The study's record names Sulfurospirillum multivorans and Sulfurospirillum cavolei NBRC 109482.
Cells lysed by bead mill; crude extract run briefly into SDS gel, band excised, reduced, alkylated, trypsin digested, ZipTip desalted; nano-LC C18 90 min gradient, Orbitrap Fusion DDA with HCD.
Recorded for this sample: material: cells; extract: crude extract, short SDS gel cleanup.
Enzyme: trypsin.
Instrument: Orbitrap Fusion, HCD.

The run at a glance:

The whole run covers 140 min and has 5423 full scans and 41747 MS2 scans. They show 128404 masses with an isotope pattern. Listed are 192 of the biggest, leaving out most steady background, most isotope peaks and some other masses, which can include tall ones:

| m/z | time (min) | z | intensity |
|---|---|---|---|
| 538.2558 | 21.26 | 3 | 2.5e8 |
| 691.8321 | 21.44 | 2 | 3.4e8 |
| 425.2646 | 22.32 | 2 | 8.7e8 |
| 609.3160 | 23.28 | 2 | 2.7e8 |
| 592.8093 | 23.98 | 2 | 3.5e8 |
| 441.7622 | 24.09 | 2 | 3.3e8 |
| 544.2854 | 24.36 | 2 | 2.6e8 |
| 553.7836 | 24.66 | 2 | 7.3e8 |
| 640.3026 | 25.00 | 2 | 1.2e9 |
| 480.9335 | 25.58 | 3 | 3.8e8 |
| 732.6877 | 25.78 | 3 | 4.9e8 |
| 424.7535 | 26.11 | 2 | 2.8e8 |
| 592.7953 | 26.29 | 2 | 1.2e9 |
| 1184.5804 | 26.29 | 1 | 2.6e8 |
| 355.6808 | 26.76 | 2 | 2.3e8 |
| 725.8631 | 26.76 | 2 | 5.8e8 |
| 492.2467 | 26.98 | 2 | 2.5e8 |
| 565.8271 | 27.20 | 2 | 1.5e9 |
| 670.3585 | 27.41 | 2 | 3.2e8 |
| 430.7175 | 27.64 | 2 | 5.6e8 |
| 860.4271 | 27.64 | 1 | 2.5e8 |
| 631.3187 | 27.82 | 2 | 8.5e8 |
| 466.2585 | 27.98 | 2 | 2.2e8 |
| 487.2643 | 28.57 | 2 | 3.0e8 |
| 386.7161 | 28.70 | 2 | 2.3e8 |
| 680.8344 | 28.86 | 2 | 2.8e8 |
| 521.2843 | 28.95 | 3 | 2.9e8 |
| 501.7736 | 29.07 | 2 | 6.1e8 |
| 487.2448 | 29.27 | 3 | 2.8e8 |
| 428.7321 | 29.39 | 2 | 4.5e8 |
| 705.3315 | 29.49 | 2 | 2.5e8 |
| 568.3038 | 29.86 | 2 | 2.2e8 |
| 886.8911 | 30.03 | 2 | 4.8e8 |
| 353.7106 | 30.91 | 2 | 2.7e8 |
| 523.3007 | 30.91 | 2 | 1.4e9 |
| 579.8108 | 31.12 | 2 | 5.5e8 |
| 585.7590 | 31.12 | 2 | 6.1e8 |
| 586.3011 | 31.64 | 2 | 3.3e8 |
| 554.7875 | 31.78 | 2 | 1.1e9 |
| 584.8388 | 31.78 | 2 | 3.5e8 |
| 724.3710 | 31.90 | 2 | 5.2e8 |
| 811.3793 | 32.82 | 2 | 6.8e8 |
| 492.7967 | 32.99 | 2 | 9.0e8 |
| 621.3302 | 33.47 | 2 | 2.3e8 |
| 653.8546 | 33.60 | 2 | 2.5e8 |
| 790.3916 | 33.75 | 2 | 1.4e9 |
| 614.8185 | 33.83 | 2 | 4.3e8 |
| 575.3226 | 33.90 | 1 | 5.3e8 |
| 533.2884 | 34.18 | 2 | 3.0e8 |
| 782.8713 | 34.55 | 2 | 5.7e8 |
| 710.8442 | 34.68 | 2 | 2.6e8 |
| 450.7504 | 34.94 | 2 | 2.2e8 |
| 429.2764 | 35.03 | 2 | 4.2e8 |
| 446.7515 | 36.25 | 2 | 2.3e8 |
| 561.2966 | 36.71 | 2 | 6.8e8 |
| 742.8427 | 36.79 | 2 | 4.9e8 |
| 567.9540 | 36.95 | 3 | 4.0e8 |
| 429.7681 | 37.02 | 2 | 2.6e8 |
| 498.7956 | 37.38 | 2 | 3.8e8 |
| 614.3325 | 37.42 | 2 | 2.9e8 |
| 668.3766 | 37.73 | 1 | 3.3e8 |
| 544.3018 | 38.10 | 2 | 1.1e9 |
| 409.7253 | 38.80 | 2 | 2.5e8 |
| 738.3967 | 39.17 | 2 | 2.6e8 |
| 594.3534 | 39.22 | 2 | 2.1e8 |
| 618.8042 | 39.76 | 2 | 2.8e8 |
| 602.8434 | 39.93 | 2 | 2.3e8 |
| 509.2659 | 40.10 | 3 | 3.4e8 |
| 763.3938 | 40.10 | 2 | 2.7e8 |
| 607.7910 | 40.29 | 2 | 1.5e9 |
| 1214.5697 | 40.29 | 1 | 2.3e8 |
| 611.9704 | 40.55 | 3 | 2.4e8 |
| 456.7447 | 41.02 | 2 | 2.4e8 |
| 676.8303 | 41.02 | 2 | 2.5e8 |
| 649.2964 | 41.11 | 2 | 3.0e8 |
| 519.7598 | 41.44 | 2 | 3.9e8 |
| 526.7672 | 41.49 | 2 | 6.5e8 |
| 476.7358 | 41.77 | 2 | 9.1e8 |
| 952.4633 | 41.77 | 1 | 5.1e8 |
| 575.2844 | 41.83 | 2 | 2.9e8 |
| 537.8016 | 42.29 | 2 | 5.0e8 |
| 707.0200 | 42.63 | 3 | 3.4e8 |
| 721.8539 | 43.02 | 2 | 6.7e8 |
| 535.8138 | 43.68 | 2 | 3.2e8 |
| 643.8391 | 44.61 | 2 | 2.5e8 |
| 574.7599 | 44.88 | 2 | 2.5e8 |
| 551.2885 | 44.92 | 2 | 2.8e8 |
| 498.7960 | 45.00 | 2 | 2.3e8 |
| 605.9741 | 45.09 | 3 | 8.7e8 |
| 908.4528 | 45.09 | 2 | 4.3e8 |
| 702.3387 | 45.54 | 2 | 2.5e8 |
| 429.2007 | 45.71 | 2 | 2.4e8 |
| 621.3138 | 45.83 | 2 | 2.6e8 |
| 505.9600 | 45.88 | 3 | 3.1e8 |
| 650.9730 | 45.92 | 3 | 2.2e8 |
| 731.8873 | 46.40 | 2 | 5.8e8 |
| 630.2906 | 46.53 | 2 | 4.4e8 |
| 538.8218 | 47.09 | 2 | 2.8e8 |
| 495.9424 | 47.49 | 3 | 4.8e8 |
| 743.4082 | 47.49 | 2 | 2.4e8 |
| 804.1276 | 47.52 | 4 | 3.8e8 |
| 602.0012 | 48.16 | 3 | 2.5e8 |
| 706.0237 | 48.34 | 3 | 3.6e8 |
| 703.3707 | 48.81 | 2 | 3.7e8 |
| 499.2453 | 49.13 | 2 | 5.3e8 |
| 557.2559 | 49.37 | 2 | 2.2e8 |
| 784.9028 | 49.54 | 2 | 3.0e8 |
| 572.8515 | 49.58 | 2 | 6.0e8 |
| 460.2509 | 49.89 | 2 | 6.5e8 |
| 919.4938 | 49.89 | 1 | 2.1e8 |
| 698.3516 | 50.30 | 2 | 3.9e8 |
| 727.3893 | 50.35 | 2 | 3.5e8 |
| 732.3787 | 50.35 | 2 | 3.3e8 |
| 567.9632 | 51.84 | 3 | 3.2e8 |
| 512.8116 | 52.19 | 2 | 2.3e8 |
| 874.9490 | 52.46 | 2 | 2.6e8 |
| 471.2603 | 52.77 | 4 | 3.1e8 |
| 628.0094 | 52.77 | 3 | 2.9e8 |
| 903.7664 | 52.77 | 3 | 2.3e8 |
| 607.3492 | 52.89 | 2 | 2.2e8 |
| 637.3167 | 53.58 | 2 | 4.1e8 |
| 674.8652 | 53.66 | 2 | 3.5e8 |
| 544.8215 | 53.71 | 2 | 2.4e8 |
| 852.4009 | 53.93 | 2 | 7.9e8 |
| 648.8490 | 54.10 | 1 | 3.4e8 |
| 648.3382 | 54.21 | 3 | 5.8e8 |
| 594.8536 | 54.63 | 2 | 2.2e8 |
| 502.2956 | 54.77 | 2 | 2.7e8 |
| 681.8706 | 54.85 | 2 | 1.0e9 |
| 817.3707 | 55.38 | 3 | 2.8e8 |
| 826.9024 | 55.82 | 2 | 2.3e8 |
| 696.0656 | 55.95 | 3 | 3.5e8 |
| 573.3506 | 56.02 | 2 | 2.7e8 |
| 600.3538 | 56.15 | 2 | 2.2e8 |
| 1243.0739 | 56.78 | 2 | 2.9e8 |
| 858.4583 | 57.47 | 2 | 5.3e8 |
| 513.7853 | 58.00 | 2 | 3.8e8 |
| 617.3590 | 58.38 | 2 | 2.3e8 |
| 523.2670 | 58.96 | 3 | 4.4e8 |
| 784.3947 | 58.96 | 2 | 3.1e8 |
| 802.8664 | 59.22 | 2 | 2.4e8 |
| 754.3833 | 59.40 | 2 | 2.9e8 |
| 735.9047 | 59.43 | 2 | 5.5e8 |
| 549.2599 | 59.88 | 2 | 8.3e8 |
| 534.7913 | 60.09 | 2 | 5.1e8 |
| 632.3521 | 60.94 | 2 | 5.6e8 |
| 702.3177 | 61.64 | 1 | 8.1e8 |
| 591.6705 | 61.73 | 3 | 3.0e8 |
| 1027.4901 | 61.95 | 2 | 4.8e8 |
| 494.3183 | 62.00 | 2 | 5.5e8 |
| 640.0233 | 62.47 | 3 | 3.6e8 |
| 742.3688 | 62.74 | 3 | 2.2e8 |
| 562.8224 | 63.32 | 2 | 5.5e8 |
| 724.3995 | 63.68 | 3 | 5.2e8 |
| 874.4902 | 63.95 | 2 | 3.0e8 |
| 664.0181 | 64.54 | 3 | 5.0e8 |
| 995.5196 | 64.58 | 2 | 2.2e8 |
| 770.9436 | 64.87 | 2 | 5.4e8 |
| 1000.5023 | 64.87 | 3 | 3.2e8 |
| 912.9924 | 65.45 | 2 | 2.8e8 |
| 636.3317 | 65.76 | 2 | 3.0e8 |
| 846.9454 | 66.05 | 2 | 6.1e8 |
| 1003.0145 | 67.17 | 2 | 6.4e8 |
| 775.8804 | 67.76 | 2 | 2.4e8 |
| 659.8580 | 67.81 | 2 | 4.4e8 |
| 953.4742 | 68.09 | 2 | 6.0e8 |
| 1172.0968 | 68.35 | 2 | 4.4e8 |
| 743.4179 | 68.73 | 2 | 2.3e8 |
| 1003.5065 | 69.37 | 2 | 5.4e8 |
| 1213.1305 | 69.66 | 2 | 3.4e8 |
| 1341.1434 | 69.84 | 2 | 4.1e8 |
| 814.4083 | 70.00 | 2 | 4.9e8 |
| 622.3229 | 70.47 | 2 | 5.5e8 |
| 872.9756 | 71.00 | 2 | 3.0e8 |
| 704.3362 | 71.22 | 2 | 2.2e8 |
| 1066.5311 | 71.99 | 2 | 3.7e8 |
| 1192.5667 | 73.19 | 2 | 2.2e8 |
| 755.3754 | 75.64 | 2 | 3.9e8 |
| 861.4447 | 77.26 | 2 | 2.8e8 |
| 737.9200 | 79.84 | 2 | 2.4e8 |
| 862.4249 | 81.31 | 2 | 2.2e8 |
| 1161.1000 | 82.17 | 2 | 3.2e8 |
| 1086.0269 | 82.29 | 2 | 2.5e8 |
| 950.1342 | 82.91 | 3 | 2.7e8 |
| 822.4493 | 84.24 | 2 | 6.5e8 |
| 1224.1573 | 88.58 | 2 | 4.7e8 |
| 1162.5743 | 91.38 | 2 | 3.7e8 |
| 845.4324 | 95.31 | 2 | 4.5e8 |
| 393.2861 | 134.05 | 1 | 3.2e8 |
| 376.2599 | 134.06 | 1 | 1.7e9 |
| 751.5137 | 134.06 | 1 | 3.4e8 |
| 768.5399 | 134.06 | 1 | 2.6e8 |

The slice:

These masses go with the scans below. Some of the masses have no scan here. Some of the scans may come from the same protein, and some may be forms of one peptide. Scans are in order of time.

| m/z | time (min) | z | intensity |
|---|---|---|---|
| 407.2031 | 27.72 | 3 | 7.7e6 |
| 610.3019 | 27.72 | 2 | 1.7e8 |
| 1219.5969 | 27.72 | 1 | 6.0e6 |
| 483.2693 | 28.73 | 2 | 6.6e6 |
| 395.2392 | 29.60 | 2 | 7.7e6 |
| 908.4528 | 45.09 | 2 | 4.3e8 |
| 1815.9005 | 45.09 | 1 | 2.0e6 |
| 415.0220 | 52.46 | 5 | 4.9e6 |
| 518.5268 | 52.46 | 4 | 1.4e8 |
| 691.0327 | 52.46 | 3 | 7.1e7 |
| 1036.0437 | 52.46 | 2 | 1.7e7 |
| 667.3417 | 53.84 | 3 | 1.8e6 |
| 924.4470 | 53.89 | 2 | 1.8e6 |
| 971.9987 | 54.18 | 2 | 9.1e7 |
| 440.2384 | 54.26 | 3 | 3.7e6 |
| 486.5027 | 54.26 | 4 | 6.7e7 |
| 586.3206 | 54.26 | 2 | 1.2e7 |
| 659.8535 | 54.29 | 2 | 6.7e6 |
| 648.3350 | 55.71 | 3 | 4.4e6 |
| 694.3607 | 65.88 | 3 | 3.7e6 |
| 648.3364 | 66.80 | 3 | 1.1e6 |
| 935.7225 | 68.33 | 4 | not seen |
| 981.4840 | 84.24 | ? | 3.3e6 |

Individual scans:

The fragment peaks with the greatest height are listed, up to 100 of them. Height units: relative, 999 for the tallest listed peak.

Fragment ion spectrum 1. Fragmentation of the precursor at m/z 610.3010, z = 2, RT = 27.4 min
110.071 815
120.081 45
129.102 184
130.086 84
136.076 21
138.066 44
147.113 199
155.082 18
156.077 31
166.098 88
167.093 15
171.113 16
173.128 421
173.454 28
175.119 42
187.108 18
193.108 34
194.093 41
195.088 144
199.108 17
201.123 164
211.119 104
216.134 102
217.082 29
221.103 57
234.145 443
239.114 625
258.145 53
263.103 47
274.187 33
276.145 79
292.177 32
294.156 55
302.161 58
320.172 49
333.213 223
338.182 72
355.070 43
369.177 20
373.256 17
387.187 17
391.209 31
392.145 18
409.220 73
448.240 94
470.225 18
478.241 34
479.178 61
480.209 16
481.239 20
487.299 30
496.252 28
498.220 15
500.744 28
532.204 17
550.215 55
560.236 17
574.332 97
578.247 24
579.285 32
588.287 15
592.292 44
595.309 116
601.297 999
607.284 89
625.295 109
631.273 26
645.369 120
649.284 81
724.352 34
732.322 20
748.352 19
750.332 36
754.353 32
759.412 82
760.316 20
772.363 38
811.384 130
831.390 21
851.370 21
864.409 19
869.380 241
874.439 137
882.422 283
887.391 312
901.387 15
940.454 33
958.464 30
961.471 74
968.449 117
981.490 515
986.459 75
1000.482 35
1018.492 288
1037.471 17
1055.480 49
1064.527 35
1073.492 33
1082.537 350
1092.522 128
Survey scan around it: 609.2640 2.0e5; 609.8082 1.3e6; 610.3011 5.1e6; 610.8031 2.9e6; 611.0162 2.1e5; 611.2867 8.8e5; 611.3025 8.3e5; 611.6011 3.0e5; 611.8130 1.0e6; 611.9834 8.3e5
Sequences that fit: {"HTVASEFDVSK": "99%"}
Identified fragments: 110.071 imm H; 120.081 imm F; 129.102 y1-H2O; 130.086 y1-NH3; 147.113 y1; 171.113 int VA; 173.128 int TV-CO; 187.108 int VS; 201.123 int TV; 211.119 a2; 216.134 y2-H2O; 217.082 int SE; 221.103 b2-H2O; 234.145 y2; 239.114 b2; 258.145 int VAS; 263.103 int FD; 320.172 b3-H2O; 333.213 y3; 338.182 b3; 387.187 int VASE; 391.209 b4-H2O; 392.145 int EFD; 409.220 b4; 448.240 y4; 478.241 b5-H2O; 479.178 int SEFD; 496.252 b5; 595.309 y5; 601.297 precursor-H2O++; 607.284 b6-H2O; 625.295 b6; 724.352 y6; 754.353 b7-H2O; 772.363 b7; 811.384 y7; 864.409 y8-H2O; 869.380 b8-H2O; 882.422 y8; 887.391 b8; 958.464 a9; 968.449 b9-H2O; 981.490 y9; 986.459 b9; 1055.480 b10-H2O; 1064.527 y10-H2O; 1073.492 b10; 1082.537 y10

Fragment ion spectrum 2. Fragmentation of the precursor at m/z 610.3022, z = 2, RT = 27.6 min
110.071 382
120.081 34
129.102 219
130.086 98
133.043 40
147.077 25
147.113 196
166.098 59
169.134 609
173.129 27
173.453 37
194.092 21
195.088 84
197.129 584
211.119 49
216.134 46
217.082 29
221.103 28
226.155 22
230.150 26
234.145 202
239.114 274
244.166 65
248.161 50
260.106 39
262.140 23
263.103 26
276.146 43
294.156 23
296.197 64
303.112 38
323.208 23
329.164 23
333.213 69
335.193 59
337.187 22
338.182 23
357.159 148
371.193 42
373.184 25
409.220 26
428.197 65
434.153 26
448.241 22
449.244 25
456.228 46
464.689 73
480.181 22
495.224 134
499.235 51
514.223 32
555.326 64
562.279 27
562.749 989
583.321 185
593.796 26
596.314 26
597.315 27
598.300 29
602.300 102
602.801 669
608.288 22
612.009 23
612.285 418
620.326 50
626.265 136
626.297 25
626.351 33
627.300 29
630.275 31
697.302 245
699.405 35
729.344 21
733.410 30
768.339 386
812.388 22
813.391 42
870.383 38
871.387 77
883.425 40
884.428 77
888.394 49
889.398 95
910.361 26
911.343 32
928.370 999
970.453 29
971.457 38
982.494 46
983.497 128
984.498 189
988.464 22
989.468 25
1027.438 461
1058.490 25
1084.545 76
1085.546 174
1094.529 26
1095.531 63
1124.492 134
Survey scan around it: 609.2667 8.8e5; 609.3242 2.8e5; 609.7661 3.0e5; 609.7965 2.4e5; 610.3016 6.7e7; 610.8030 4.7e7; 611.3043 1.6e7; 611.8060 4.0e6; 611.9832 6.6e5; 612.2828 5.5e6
Same precursor as scan 1 and at about the same time. Shared peaks include scan 1's b2, b3, b4, y1, y2, y3 and y4.
Sequences that fit: {"HTVASEFDVSK": "90%"}
Identified fragments: 110.071 imm H; 120.081 imm F; 129.102 y1-H2O; 130.086 y1-NH3; 147.113 y1; 211.119 a2; 216.134 y2-H2O; 221.103 b2-H2O; 234.145 y2; 239.114 b2; 333.213 y3; 338.182 b3; 409.220 b4; 448.241 y4

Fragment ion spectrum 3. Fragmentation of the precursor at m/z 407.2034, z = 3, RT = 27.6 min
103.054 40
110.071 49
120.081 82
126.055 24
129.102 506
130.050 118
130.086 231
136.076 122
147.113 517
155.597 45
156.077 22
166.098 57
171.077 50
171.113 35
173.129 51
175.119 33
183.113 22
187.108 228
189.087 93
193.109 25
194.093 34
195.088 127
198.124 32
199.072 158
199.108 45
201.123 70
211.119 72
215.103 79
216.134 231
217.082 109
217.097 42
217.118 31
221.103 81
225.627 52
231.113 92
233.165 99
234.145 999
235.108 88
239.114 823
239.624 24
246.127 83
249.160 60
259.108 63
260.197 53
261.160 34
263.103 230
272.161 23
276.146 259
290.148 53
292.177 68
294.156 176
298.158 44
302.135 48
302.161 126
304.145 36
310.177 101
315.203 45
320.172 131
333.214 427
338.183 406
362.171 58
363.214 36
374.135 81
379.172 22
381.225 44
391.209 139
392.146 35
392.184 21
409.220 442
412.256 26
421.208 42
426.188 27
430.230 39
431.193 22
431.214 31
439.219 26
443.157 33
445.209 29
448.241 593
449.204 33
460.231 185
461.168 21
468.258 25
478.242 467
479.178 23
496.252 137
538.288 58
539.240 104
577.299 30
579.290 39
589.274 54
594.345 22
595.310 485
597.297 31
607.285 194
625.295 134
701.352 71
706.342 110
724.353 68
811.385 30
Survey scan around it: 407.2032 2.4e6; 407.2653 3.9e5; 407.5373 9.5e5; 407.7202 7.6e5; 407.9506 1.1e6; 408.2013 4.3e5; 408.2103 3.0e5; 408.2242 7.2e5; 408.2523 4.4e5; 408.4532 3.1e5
Same neutral mass as scan 1, in a different charge state and at about the same time. Shared peaks include that scan's b6, y1, y2, y3, y4, y5, y6 and y7.
Sequences that fit: {"HTVASEFDVSK": "99%"}
Identified fragments: 110.071 imm H; 120.081 imm F; 129.102 y1-H2O; 130.086 y1-NH3; 147.113 y1; 171.113 int VA; 173.129 int TV-CO; 183.113 int TV-H2O; 187.108 int VS; 189.087 int SE-CO; 199.072 int SE-H2O; 201.123 int TV; 211.119 a2; 215.103 int DV; 216.134 y2-H2O; 217.082 int SE; 217.118 y2-NH3; 221.103 b2-H2O; 234.145 y2; 235.108 int FD-CO; 239.114 b2; 239.624 b5-H2O++; 263.103 int FD; 272.161 int TVA; 298.158 y5++; 302.135 int DVS; 304.145 b6-H2O++; 315.203 y3-H2O; 320.172 b3-H2O; 333.214 y3; 338.183 b3; 362.171 int FDV; 374.135 int EFD-H2O; 381.225 a4; 391.209 b4-H2O; 392.146 int EFD; 409.220 b4; 430.230 y4-H2O; 431.214 y4-NH3; 448.241 y4; 449.204 int FDVS; 468.258 a5; 478.242 b5-H2O; 479.178 int SEFD; 496.252 b5; 577.299 y5-H2O; 595.310 y5; 597.297 a6; 607.285 b6-H2O; 625.295 b6; 706.342 y6-H2O; 724.353 y6; 811.385 y7

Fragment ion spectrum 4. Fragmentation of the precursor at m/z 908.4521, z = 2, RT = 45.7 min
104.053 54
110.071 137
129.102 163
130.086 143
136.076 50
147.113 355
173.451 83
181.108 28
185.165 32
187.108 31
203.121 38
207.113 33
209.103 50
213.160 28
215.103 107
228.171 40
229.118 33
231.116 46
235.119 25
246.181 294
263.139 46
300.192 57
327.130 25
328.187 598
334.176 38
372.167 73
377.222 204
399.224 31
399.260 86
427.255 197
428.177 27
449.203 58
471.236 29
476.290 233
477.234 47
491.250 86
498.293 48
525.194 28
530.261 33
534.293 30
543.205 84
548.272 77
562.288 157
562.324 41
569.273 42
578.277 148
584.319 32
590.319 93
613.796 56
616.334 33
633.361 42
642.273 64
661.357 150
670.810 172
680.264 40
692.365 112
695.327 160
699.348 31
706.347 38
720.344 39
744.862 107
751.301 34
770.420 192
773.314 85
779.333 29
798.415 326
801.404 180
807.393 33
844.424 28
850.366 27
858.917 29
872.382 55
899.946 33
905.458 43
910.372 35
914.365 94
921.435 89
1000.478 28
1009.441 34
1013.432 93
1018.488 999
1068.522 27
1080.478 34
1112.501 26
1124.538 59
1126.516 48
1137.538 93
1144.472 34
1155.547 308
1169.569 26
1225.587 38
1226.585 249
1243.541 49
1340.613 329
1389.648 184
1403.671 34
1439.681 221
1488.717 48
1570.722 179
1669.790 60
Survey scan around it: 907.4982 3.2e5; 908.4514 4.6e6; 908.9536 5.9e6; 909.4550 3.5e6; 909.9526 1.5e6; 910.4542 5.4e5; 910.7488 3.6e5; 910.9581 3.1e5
Sequences that fit: {"VDIVYAHPNDTDVMVK": "99%"}
Identified fragments: 104.053 imm M; 110.071 imm H; 129.102 y1-H2O; 130.086 y1-NH3; 136.076 imm Y; 147.113 y1; 181.108 int AH-CO; 185.165 int IV-CO; 187.108 a2; 203.121 int VM-CO; 209.103 int AH; 213.160 int IV; 215.103 b2; 228.171 y2-H2O; 229.118 int DI; 231.116 int VM; 235.119 int HP; 246.181 y2; 263.139 int VY; 300.192 a3; 327.130 int PND; 328.187 b3; 334.176 int VYA; 372.167 int YAH; 377.222 y3; 399.260 a4; 427.255 b4; 428.177 int PNDT; 471.236 int VYAH; 476.290 y4; 491.250 int DIVY; 543.205 int PNDTD; 562.324 a5; 569.273 y10-H2O++; 578.277 y10++; 590.319 b5; 613.796 y11++; 633.361 a6; 642.273 int PNDTDV; 661.357 b6; 670.810 b12++; 692.365 y6; 695.327 y12++; 720.344 b13++; 744.862 y13++; 770.420 a7; 798.415 b7; 801.404 y14++; 807.393 y7; 858.917 y15++; 899.946 precursor-NH3++; 921.435 y8; 1000.478 y9-H2O; 1018.488 y9; 1124.538 b10; 1137.538 y10-H2O; 1155.547 y10; 1225.587 b11; 1226.585 y11; 1340.613 b12; 1389.648 y12; 1439.681 b13; 1488.717 y13; 1570.722 b14; 1669.790 b15

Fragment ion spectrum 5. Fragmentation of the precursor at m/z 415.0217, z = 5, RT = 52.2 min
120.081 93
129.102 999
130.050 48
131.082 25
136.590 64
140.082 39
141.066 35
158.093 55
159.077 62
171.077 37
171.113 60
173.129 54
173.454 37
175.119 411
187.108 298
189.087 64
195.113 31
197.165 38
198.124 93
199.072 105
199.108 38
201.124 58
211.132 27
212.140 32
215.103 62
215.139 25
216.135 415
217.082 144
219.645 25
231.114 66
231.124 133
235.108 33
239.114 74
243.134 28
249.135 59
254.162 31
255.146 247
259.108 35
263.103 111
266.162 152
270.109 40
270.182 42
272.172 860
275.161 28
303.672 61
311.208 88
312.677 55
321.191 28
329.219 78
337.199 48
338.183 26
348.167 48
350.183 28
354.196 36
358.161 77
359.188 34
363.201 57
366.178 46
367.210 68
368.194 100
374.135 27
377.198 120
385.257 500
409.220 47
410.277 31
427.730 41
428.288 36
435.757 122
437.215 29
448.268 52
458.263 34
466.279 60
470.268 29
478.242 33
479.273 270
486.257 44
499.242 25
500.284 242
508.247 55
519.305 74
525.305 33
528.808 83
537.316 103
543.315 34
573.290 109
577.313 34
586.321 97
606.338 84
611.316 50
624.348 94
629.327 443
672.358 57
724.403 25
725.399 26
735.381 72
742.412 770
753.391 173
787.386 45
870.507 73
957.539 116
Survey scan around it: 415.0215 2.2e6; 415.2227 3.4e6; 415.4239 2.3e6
Sequences that fit: {"KHTVASEFDVSKLEDLPR": "99%"}
Identified fragments: 120.081 imm F; 131.082 int AS-CO; 136.590 y2++; 141.066 int AS-H2O; 158.093 y1-NH3; 159.077 int AS; 171.113 int VA; 173.129 int TV-CO; 175.119 y1; 187.108 int VS; 189.087 int SE-CO; 198.124 int SK-H2O; 199.072 int SE-H2O; 201.124 int TV; 215.103 int DV; 215.139 int LE-CO; 216.135 int SK; 217.082 int SE; 235.108 int FD-CO; 239.114 int HT; 243.134 int LE; 249.135 b2-NH3; 254.162 y2-H2O; 255.146 y2-NH3; 263.103 int FD; 266.162 b2; 272.172 y2; 303.672 b6-H2O++; 311.208 int SKL-H2O; 312.677 b6++; 329.219 int SKL; 338.183 int HTV; 350.183 b3-NH3; 358.161 int LED; 367.210 b3; 368.194 b7-H2O++; 377.198 b7++; 385.257 y3; 409.220 int HTVA; 428.288 int VSKL; 435.757 y7++; 448.268 b4-H2O; 458.263 int SKLE; 466.279 b4; 470.268 y8-H2O++; 479.273 y8++; 486.257 int KLED; 499.242 b9-H2O++; 500.284 y4; 508.247 b9++; 519.305 b5-H2O; 528.808 y9++; 537.316 b5; 577.313 y10-H2O++; 586.321 y10++; 606.338 b6-H2O; 611.316 y5-H2O; 624.348 b6; 629.327 y5; 724.403 y6-H2O; 725.399 a7; 735.381 b7-H2O; 742.412 y6; 753.391 b7; 870.507 y7; 957.539 y8

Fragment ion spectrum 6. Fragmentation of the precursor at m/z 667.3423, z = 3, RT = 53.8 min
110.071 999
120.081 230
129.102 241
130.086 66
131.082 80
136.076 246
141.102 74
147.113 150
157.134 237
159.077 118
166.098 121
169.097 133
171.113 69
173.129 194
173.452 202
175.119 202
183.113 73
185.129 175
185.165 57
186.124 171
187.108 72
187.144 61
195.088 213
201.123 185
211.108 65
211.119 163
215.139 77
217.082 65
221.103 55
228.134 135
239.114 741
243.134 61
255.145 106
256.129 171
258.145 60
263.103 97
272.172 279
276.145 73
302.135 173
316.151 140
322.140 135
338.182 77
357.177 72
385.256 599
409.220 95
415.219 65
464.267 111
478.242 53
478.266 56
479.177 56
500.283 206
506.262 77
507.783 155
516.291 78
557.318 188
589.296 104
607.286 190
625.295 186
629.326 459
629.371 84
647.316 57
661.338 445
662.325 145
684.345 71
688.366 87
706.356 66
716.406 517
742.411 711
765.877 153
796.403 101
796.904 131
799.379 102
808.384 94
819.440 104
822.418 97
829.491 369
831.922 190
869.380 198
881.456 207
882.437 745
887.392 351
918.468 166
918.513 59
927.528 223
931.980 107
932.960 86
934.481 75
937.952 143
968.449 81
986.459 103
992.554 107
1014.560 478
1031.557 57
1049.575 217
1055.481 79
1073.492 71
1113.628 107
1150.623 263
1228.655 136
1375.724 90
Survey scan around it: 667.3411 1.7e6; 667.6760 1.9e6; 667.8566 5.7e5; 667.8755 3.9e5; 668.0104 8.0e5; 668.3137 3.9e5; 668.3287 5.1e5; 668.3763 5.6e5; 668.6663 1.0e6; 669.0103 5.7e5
Against scan 5, this peptide measures about 71.07 Da lighter. Shared peaks include scan 5's y1, y2, y3, y4, y5 and y6.
Sequences that fit: {"HTVASEFDVSK[Carbamidomethyl]LEDLPR": "90%"}
Identified fragments: 110.071 imm H; 120.081 imm F; 131.082 int AS-CO; 159.077 int AS; 169.097 int VS-H2O; 171.113 int VA; 173.129 int TV-CO; 175.119 y1; 183.113 int TV-H2O; 187.108 int VS; 201.123 int TV; 211.119 a2; 215.139 int LE-CO; 217.082 int SE; 221.103 b2-H2O; 239.114 b2; 243.134 int LE; 255.145 y2-NH3; 258.145 int VAS; 263.103 int FD; 272.172 y2; 302.135 int DVS; 338.182 b3; 385.256 y3; 409.220 b4; 464.267 y7++; 478.242 b5-H2O; 479.177 int SEFD; 500.283 y4; 507.783 y8++; 557.318 y9++; 607.286 b6-H2O; 625.295 b6; 629.326 y5; 661.338 precursor-H2O+++; 688.366 y11++; 742.411 y6; 796.403 y13++; 796.904 y13++ iso1; 799.379 b14-H2O++; 808.384 b14++; 831.922 y14++; 869.380 b8-H2O; 881.456 y15++; 887.392 b8; 927.528 y7; 931.980 y16++; 968.449 b9-H2O; 986.459 b9; 1014.560 y8; 1055.481 b10-H2O; 1073.492 b10; 1113.628 y9; 1228.655 y10; 1375.724 y11

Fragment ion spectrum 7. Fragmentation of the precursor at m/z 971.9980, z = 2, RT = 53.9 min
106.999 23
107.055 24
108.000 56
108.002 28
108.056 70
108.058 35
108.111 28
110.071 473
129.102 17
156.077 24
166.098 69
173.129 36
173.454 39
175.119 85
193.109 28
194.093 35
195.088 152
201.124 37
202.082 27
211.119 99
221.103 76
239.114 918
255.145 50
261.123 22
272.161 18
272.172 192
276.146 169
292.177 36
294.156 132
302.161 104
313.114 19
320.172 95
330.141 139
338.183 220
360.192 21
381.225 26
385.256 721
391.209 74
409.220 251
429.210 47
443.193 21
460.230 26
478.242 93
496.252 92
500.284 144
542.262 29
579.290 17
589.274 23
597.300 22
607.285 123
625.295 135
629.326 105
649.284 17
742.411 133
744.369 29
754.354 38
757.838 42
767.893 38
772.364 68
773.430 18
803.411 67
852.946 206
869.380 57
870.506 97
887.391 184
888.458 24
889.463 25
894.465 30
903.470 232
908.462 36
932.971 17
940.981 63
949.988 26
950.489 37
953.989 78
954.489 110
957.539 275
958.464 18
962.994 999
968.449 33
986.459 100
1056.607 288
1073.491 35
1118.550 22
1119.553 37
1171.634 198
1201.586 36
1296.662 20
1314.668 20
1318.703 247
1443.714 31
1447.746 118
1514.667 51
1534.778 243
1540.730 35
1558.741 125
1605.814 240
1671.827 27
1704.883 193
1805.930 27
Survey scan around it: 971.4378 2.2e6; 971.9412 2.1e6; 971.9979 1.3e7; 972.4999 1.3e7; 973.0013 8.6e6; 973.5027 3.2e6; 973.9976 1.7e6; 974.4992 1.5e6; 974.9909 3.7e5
Against scan 6, the neutral mass is about 57.02 Da lighter. Shared peaks include that scan's b9, b10, y1, y2, y3, y4, y5 and y6. Moved by the same mass: scan 6's y7 to 870.506, y8 to 957.539, y9 to 1056.607, y10 to 1171.634, y11 to 1318.703.
Sequences that fit: {"HTVASEFDVSKLEDLPR": "99%"}
Identified fragments: 110.071 imm H; 173.129 int TV-CO; 175.119 y1; 201.124 int TV; 211.119 a2; 221.103 b2-H2O; 239.114 b2; 255.145 y2-NH3; 272.161 int TVA; 272.172 y2; 320.172 b3-H2O; 338.183 b3; 381.225 a4; 385.256 y3; 391.209 b4-H2O; 409.220 b4; 478.242 b5-H2O; 496.252 b5; 500.284 y4; 597.300 a6; 607.285 b6-H2O; 625.295 b6; 629.326 y5; 742.411 y6; 744.369 a7; 754.354 b7-H2O; 767.893 y13++; 772.364 b7; 803.411 y14++; 852.946 y15++; 869.380 b8-H2O; 870.506 y7; 887.391 b8; 894.465 y16-H2O++; 903.470 y16++; 957.539 y8; 958.464 a9; 962.994 precursor-H2O++; 968.449 b9-H2O; 986.459 b9; 1056.607 y9; 1073.491 b10; 1171.634 y10; 1201.586 b11; 1296.662 b12-H2O; 1314.668 b12; 1318.703 y11; 1443.714 b13; 1447.746 y12; 1534.778 y13; 1540.730 b14-H2O; 1558.741 b14; 1605.814 y14; 1671.827 b15; 1704.883 y15; 1805.930 y16

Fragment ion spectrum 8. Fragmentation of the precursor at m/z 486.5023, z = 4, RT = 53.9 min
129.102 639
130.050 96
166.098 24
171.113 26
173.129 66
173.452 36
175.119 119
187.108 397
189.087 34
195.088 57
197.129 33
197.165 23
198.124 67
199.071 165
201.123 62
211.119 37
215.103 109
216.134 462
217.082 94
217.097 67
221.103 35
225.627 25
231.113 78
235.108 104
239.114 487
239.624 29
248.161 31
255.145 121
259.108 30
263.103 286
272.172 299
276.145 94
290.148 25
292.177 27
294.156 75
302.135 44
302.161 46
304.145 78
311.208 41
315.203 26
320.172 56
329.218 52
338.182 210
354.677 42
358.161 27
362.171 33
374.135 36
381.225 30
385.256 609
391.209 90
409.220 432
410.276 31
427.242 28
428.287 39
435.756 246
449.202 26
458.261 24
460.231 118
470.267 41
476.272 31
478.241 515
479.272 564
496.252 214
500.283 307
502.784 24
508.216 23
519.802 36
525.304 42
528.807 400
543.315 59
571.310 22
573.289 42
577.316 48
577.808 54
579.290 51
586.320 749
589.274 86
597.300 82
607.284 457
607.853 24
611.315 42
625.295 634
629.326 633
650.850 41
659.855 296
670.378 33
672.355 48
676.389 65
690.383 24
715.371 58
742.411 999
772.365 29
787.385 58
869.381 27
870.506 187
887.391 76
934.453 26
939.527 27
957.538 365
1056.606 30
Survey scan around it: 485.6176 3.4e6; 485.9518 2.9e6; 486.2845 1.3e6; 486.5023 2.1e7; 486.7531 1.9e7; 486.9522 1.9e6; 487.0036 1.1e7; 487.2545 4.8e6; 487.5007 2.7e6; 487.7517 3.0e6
The same neutral mass as scan 7, in a different charge state and at about the same time. Recurring here: scan 7's y2, y3, y4, y5, y6, y7, y8 and y9.
Sequences that fit: {"HTVASEFDVSKLEDLPR": "99%"}
Identified fragments: 171.113 int VA; 173.129 int TV-CO; 175.119 y1; 187.108 int VS; 189.087 int SE-CO; 198.124 int SK-H2O; 199.071 int SE-H2O; 201.123 int TV; 211.119 a2; 215.103 int DV; 216.134 int SK; 217.082 int SE; 221.103 b2-H2O; 235.108 int FD-CO; 239.114 b2; 239.624 b5-H2O++; 255.145 y2-NH3; 263.103 int FD; 272.172 y2; 302.135 int DVS; 304.145 b6-H2O++; 311.208 int SKL-H2O; 315.203 int VSK; 320.172 b3-H2O; 329.218 int SKL; 338.182 b3; 358.161 int LED; 362.171 int FDV; 381.225 a4; 385.256 y3; 409.220 b4; 427.242 y7-NH3++; 428.287 int VSKL; 435.756 y7++; 449.202 int FDVS; 458.261 int SKLE; 470.267 y8-H2O++; 478.241 b5-H2O; 479.272 y8++; 496.252 b5; 500.283 y4; 519.802 y9-H2O++; 528.807 y9++; 577.316 y10-H2O++; 577.808 y10-NH3++; 586.320 y10++; 597.300 a6; 607.284 b6-H2O; 611.315 y5-H2O; 625.295 b6; 629.326 y5; 650.850 y11-H2O++; 659.855 y11++; 715.371 y12-H2O++; 742.411 y6; 772.365 b7; 869.381 b8-H2O; 870.506 y7; 887.391 b8; 939.527 y8-H2O; 957.538 y8; 1056.606 y9
Probable co-eluting peptide: AKEELVLSLVETK, 3+, precursor 486.95. Ions: 248.161 y2; 476.272 y4; 571.310 b5; 670.378 b6; 676.389 y6

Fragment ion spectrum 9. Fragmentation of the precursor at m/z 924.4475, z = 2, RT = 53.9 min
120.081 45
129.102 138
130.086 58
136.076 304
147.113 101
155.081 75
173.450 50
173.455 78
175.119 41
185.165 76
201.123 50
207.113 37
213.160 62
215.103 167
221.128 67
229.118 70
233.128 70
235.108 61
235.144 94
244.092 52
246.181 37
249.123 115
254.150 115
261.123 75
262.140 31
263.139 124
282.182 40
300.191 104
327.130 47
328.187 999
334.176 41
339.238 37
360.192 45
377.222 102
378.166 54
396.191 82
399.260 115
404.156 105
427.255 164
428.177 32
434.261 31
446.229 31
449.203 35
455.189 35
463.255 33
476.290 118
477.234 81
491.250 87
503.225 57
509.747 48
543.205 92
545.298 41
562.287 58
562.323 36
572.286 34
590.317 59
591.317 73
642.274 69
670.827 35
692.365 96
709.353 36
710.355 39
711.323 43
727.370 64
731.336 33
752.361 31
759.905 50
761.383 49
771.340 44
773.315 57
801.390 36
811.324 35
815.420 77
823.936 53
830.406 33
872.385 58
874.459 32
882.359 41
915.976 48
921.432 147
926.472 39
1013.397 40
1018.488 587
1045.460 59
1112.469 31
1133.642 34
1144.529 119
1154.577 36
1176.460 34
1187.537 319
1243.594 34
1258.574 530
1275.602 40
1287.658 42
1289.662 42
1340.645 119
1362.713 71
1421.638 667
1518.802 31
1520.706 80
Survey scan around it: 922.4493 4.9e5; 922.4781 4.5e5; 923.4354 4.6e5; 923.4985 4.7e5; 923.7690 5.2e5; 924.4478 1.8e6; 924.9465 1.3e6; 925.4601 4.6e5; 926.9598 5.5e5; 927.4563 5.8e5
Sequences that fit: {"VDIVYAH[Oxidation]P[Oxidation]NDTDVMVK": "40%"}
Identified fragments: 129.102 y1-H2O; 130.086 y1-NH3; 136.076 imm Y; 147.113 y1; 185.165 int IV-CO; 201.123 int DI-CO; 207.113 int YA-CO; 213.160 int IV; 215.103 b2; 229.118 int DI; 235.108 int YA; 235.144 int VY-CO; 246.181 y2; 263.139 int VY; 300.191 a3; 328.187 b3; 334.176 int VYA; 360.192 y3-NH3; 377.222 y3; 399.260 a4; 427.255 b4; 476.290 y4; 491.250 int DIVY; 562.323 a5; 590.317 b5; 591.317 y5; 692.365 y6; 711.323 y12++; 921.432 y8; 1187.537 y10; 1258.574 y11; 1421.638 y12; 1520.706 y13

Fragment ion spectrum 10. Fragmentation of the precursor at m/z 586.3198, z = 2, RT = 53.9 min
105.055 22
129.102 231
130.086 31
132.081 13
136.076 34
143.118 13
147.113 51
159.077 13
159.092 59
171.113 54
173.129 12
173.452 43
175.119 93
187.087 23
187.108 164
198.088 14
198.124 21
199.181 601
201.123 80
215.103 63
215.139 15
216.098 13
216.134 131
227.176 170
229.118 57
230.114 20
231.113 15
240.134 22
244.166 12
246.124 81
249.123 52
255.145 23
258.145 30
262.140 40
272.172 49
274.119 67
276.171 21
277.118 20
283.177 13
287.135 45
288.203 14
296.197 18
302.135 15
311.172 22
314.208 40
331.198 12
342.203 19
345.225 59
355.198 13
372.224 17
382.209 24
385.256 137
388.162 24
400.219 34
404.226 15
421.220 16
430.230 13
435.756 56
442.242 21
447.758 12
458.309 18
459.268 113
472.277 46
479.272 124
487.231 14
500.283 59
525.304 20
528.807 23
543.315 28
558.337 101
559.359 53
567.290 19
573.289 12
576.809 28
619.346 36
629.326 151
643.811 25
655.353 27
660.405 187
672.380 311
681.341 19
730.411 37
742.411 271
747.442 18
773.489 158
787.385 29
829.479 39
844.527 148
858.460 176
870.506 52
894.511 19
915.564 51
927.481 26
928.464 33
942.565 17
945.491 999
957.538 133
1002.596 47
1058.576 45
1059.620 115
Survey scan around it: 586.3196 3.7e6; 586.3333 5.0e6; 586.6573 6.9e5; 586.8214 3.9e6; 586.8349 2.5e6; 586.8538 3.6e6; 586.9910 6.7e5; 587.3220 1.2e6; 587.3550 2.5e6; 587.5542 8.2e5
Against scan 8, the neutral mass is about 771.36 Da lighter. The two peak together, so the shorter may have broken off the longer in the ion source. Recurring here: that scan's y4, y5, y6, y7, y7++, y8, y8++ and y9++.
Sequences that fit: {"DVSKLEDLPR": "99%"}
Identified fragments: 175.119 y1; 187.108 a2; 215.103 b2; 255.145 y2-NH3; 272.172 y2; 302.135 b3; 385.256 y3; 430.230 b4; 435.756 y7++; 479.272 y8++; 500.283 y4; 525.304 b5-H2O; 528.807 y9++; 543.315 b5; 629.326 y5; 742.411 y6; 787.385 b7; 870.506 y7; 957.538 y8

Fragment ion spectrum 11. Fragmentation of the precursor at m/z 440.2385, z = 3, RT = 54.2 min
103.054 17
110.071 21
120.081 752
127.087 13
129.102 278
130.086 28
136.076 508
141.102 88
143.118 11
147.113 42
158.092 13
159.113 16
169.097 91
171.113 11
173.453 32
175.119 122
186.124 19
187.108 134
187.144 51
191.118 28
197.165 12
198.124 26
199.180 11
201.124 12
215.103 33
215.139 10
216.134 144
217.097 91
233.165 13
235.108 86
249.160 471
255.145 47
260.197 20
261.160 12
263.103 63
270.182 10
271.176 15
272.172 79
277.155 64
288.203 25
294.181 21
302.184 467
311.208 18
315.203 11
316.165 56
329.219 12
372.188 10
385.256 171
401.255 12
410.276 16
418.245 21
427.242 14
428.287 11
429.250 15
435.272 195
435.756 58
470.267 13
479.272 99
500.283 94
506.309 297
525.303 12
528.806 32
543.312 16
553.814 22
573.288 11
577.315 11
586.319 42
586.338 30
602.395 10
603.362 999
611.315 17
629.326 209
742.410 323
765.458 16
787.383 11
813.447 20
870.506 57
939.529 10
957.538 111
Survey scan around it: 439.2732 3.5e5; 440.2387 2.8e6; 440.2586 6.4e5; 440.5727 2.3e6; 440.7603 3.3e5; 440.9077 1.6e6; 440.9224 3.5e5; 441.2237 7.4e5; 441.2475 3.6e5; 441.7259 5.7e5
Compared with scan 10, the neutral mass is about 147.07 Da heavier. The two peak together, so the shorter may have broken off the longer in the ion source. Recurring here: scan 10's y4, y5, y6, y7, y7++, y8, y8++ and y9++.
Sequences that fit: {"FDVSKLEDLPR": "99%"}
Identified fragments: 120.081 imm F; 158.092 y1-NH3; 175.119 y1; 235.108 a2; 255.145 y2-NH3; 263.103 b2; 272.172 y2; 311.208 int SKL-H2O; 315.203 int VSK; 329.219 int SKL; 385.256 y3; 427.242 y7-NH3++; 428.287 int VSKL; 435.756 y7++; 470.267 y8-H2O++; 479.272 y8++; 500.283 y4; 528.806 y9++; 577.315 y10-H2O++; 586.319 y10++; 611.315 y5-H2O; 629.326 y5; 742.410 y6; 870.506 y7; 939.529 y8-H2O; 957.538 y8

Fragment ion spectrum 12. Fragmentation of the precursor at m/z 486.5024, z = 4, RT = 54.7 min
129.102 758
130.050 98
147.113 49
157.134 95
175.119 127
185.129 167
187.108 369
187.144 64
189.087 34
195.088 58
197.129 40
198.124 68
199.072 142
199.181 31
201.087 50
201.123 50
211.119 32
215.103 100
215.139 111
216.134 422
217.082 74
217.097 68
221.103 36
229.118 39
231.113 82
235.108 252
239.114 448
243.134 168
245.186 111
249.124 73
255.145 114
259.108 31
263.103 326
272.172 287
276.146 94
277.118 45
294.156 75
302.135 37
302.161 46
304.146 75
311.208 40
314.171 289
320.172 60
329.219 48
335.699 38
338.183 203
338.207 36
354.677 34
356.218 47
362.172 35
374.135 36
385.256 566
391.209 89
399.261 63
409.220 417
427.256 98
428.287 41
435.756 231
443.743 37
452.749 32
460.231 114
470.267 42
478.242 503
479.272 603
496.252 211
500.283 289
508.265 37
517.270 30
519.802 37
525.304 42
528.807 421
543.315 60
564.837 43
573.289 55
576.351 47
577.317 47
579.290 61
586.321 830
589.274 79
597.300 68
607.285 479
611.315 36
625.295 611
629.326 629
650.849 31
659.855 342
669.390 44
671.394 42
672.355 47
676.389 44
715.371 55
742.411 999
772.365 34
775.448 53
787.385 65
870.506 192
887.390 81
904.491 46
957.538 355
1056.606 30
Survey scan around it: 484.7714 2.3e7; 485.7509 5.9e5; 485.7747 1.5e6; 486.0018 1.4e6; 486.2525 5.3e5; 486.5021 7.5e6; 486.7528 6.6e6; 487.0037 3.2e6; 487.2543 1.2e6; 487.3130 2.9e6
The same precursor as scan 8. The peaks in common include scan 8's y7, y7++, y8, y8++, y9, y9++, y10++ and y11++.
Sequences that fit: {"HTVASEFDVSKLEDLPR": "99%"}
Identified fragments: 175.119 y1; 187.108 int VS; 189.087 int SE-CO; 198.124 int SK-H2O; 199.072 int SE-H2O; 201.123 int TV; 211.119 a2; 215.103 int DV; 215.139 int LE-CO; 216.134 int SK; 217.082 int SE; 221.103 b2-H2O; 229.118 int DL; 235.108 int FD-CO; 239.114 b2; 243.134 int LE; 249.124 int EF-CO; 255.145 y2-NH3; 259.108 int EF-H2O; 263.103 int FD; 272.172 y2; 277.118 int EF; 302.135 int DVS; 304.146 b6-H2O++; 311.208 int SKL-H2O; 320.172 b3-H2O; 329.219 int SKL; 338.183 b3; 362.172 int FDV; 385.256 y3; 409.220 b4; 428.287 int VSKL; 435.756 y7++; 470.267 y8-H2O++; 478.242 b5-H2O; 479.272 y8++; 496.252 b5; 500.283 y4; 519.802 y9-H2O++; 528.807 y9++; 577.317 y10-H2O++; 586.321 y10++; 597.300 a6; 607.285 b6-H2O; 611.315 y5-H2O; 625.295 b6; 629.326 y5; 650.849 y11-H2O++; 659.855 y11++; 715.371 y12-H2O++; 742.411 y6; 772.365 b7; 870.506 y7; 887.390 b8; 957.538 y8; 1056.606 y9

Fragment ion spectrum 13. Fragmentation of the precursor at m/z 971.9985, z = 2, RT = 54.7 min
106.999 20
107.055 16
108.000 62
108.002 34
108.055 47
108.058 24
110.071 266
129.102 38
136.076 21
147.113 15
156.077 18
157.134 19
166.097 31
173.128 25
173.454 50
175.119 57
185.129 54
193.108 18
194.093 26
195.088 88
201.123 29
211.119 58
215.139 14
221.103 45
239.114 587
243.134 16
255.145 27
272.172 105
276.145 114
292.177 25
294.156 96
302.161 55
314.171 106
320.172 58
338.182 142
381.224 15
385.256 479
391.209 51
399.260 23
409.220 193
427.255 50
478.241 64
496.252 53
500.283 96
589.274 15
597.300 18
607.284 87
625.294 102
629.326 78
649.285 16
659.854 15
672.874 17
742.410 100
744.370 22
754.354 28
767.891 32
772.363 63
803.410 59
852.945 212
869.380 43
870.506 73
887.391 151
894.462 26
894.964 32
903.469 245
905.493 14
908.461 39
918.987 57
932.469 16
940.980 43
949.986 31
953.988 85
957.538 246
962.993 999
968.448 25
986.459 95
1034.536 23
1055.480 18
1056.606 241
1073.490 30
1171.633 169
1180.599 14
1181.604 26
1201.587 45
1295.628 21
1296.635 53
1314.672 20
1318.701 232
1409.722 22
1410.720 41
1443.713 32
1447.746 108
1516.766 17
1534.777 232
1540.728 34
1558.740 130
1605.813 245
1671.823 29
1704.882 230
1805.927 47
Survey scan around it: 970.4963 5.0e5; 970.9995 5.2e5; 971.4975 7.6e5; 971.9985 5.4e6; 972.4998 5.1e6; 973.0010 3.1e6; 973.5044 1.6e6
Same precursor as scan 7. Shared peaks include scan 7's y13, y13++, y14, y14++, y15, y15++, y16 and y16++.
Sequences that fit: {"HTVASEFDVSKLEDLPR": "99%"}
Identified fragments: 110.071 imm H; 173.128 int TV-CO; 175.119 y1; 201.123 int TV; 211.119 a2; 215.139 int LE-CO; 221.103 b2-H2O; 239.114 b2; 243.134 int LE; 255.145 y2-NH3; 272.172 y2; 320.172 b3-H2O; 338.182 b3; 381.224 a4; 385.256 y3; 391.209 b4-H2O; 409.220 b4; 478.241 b5-H2O; 496.252 b5; 500.283 y4; 597.300 a6; 607.284 b6-H2O; 625.294 b6; 629.326 y5; 659.854 y11++; 742.410 y6; 744.370 a7; 754.354 b7-H2O; 767.891 y13++; 772.363 b7; 803.410 y14++; 852.945 y15++; 869.380 b8-H2O; 870.506 y7; 887.391 b8; 894.462 y16-H2O++; 894.964 y16-H2O++ iso1; 903.469 y16++; 957.538 y8; 962.993 precursor-H2O++; 968.448 b9-H2O; 986.459 b9; 1055.480 b10-H2O; 1056.606 y9; 1073.490 b10; 1171.633 y10; 1201.587 b11; 1314.672 b12; 1318.701 y11; 1443.713 b13; 1447.746 y12; 1516.766 y13-H2O; 1534.777 y13; 1540.728 b14-H2O; 1558.740 b14; 1605.813 y14; 1671.823 b15; 1704.882 y15; 1805.927 y16

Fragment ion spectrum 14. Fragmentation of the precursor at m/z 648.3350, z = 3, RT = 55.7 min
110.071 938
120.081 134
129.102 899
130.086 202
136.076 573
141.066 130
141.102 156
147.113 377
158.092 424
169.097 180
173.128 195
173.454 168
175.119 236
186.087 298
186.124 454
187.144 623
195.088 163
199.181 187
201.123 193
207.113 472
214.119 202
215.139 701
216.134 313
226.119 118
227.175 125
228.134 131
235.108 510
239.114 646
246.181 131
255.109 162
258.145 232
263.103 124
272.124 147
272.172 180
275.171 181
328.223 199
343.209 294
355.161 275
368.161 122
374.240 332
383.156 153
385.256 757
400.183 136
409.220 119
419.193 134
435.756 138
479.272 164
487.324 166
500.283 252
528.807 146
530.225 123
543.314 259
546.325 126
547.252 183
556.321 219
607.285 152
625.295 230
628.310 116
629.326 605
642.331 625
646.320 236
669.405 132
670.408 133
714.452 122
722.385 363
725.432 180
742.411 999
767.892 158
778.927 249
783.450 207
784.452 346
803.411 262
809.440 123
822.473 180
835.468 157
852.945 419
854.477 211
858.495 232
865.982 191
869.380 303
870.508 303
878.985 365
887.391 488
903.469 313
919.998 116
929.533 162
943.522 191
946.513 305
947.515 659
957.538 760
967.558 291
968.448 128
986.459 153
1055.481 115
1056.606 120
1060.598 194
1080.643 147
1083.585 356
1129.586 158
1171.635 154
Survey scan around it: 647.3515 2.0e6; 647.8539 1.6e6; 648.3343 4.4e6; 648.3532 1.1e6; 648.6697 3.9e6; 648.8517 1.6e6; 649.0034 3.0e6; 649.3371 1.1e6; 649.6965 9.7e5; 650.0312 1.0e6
The same neutral mass as scan 13, at another charge. Shared peaks include that scan's y7, y8, y9, y10, y13++, y14++, y15++ and y16++.
Sequences that fit: {"HTVASEFDVSKLEDLPR": "99%"}
Identified fragments: 110.071 imm H; 120.081 imm F; 158.092 y1-NH3; 175.119 y1; 239.114 b2; 258.145 int VAS; 272.172 y2; 385.256 y3; 409.220 b4; 435.756 y7++; 479.272 y8++; 500.283 y4; 528.807 y9++; 607.285 b6-H2O; 625.295 b6; 629.326 y5; 642.331 precursor-H2O+++; 742.411 y6; 767.892 y13++; 803.411 y14++; 852.945 y15++; 869.380 b8-H2O; 870.508 y7; 887.391 b8; 903.469 y16++; 957.538 y8; 968.448 b9-H2O; 986.459 b9; 1055.481 b10-H2O; 1056.606 y9; 1171.635 y10

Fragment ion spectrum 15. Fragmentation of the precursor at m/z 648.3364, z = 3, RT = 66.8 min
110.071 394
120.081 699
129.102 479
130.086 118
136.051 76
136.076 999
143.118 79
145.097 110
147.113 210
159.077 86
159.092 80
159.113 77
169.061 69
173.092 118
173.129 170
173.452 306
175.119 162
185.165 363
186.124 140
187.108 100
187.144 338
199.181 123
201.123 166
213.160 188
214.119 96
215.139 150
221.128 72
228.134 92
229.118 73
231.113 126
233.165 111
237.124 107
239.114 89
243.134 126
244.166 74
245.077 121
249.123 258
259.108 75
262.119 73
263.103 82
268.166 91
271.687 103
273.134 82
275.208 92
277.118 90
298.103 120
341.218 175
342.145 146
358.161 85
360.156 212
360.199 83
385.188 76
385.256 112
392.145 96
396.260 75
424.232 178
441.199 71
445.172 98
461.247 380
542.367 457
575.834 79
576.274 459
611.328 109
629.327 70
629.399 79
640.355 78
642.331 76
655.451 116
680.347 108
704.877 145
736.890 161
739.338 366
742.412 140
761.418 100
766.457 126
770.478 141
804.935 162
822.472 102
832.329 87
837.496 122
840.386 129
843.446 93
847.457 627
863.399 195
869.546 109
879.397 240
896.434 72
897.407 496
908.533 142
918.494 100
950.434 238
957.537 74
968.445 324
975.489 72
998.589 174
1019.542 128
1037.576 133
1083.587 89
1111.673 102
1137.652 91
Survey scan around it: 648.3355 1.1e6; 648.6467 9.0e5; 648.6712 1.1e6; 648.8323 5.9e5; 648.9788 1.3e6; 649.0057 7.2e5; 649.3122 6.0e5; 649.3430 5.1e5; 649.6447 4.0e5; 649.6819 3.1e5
Same precursor as scan 14, but 11 min later. Recurring here: that scan's b2, y1, y3, y5, y6 and y8.
Sequences that fit: {"HTVASEFDVSKLEDLPR": "90%"}
Identified fragments: 110.071 imm H; 120.081 imm F; 175.119 y1; 239.114 b2; 385.256 y3; 629.327 y5; 642.331 precursor-H2O+++; 742.412 y6; 957.537 y8; 968.445 b9-H2O

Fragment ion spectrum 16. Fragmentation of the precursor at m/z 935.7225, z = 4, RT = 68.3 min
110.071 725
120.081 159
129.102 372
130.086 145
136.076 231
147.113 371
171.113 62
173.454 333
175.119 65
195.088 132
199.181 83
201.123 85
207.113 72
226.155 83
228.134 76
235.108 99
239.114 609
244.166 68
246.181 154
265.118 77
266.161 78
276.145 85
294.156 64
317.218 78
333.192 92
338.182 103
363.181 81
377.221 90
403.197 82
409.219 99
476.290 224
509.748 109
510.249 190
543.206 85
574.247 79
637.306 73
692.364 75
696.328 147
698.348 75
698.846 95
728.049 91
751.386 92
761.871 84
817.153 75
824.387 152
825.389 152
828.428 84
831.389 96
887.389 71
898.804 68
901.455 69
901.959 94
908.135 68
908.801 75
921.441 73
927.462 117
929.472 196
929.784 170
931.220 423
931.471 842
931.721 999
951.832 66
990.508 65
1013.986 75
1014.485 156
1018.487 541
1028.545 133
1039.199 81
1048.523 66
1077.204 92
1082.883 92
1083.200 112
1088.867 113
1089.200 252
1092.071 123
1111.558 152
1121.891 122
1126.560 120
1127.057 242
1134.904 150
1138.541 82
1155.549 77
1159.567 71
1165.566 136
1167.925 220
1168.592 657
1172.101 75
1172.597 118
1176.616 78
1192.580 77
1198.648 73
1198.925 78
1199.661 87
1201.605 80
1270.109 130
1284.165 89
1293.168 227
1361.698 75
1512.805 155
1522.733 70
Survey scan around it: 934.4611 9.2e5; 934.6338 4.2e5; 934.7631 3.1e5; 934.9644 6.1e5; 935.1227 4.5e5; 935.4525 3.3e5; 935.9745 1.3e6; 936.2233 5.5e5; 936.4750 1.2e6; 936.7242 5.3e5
Compared with scan 6, the neutral mass is about 1739.86 Da heavier. The peaks in common include that scan's b2, b3, b4 and b8.
Sequences that fit: {"HTVASEFDVSKLEDLPRVDIVYAHPNDTDVMVK": "99%"}
Identified fragments: 110.071 imm H; 120.081 imm F; 129.102 y1-H2O; 130.086 y1-NH3; 136.076 imm Y; 147.113 y1; 171.113 int VA; 201.123 int TV; 207.113 int YA-CO; 235.108 int YA; 239.114 b2; 246.181 y2; 338.182 b3; 377.221 y3; 409.219 b4; 476.290 y4; 509.748 y9++; 543.206 int PNDTD; 692.364 y6; 728.049 y19+++; 751.386 b20+++; 887.389 b8; 901.455 y32++++; 908.135 b24+++; 921.441 y8; 931.220 precursor-H2O++++; 931.471 precursor-NH3++++; 931.721 precursor-NH3++++ iso1; 951.832 y25+++; 1018.487 y9; 1039.199 y27+++; 1088.867 b29+++; 1089.200 b29+++ iso1; 1121.891 b30+++; 1134.904 y30+++; 1155.549 y10; 1165.566 b31+++; 1167.925 y31+++; 1284.165 b23-H2O++; 1293.168 b23++; 1361.698 b24++

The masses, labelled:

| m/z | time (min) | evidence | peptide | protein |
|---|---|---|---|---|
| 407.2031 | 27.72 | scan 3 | HTVASEFDVSK | ansA |
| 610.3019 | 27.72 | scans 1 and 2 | HTVASEFDVSK | ansA |
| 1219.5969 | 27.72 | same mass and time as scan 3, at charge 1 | HTVASEFDVSK | ansA |
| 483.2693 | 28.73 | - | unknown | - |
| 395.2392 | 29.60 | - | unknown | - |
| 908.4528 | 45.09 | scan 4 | VDIVYAHPNDTDVMVK | ansA |
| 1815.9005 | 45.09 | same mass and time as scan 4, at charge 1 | VDIVYAHPNDTDVMVK | ansA |
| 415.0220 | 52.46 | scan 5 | KHTVASEFDVSKLEDLPR | ansA |
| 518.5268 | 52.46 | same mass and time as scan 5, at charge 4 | KHTVASEFDVSKLEDLPR | ansA |
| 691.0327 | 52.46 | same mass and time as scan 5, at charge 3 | KHTVASEFDVSKLEDLPR | ansA |
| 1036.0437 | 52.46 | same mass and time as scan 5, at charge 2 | KHTVASEFDVSKLEDLPR | ansA |
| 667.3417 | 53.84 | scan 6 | HTVASEFDVSK[Carbamidomethyl]LEDLPR | ansA |
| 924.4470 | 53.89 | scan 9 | VDIVYAH[Oxidation]P[Oxidation]NDTDVMVK (only a guess) | ansA, if the peptide is right |
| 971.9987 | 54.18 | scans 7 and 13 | HTVASEFDVSKLEDLPR | ansA |
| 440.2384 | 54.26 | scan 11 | FDVSKLEDLPR | ansA |
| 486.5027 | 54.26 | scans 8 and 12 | HTVASEFDVSKLEDLPR | ansA |
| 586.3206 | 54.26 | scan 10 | DVSKLEDLPR | ansA |
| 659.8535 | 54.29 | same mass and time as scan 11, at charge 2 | FDVSKLEDLPR | ansA |
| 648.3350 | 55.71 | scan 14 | HTVASEFDVSKLEDLPR | ansA |
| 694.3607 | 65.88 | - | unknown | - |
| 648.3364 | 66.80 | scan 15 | HTVASEFDVSKLEDLPR | ansA |
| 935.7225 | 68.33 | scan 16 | HTVASEFDVSKLEDLPRVDIVYAHPNDTDVMVK | ansA |
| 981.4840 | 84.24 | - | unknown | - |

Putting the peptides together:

- Scans 1, 2, 3, 4, 5, 6, 7, 8, 10, 11, 12, 13, 14, 15 and 16: 7 peptides of L-asparagine amidohydrolase (ansA, A0AA86AQI4). These scans cover residues 218-251 of its 348 residues. Scan 9 may belong here too.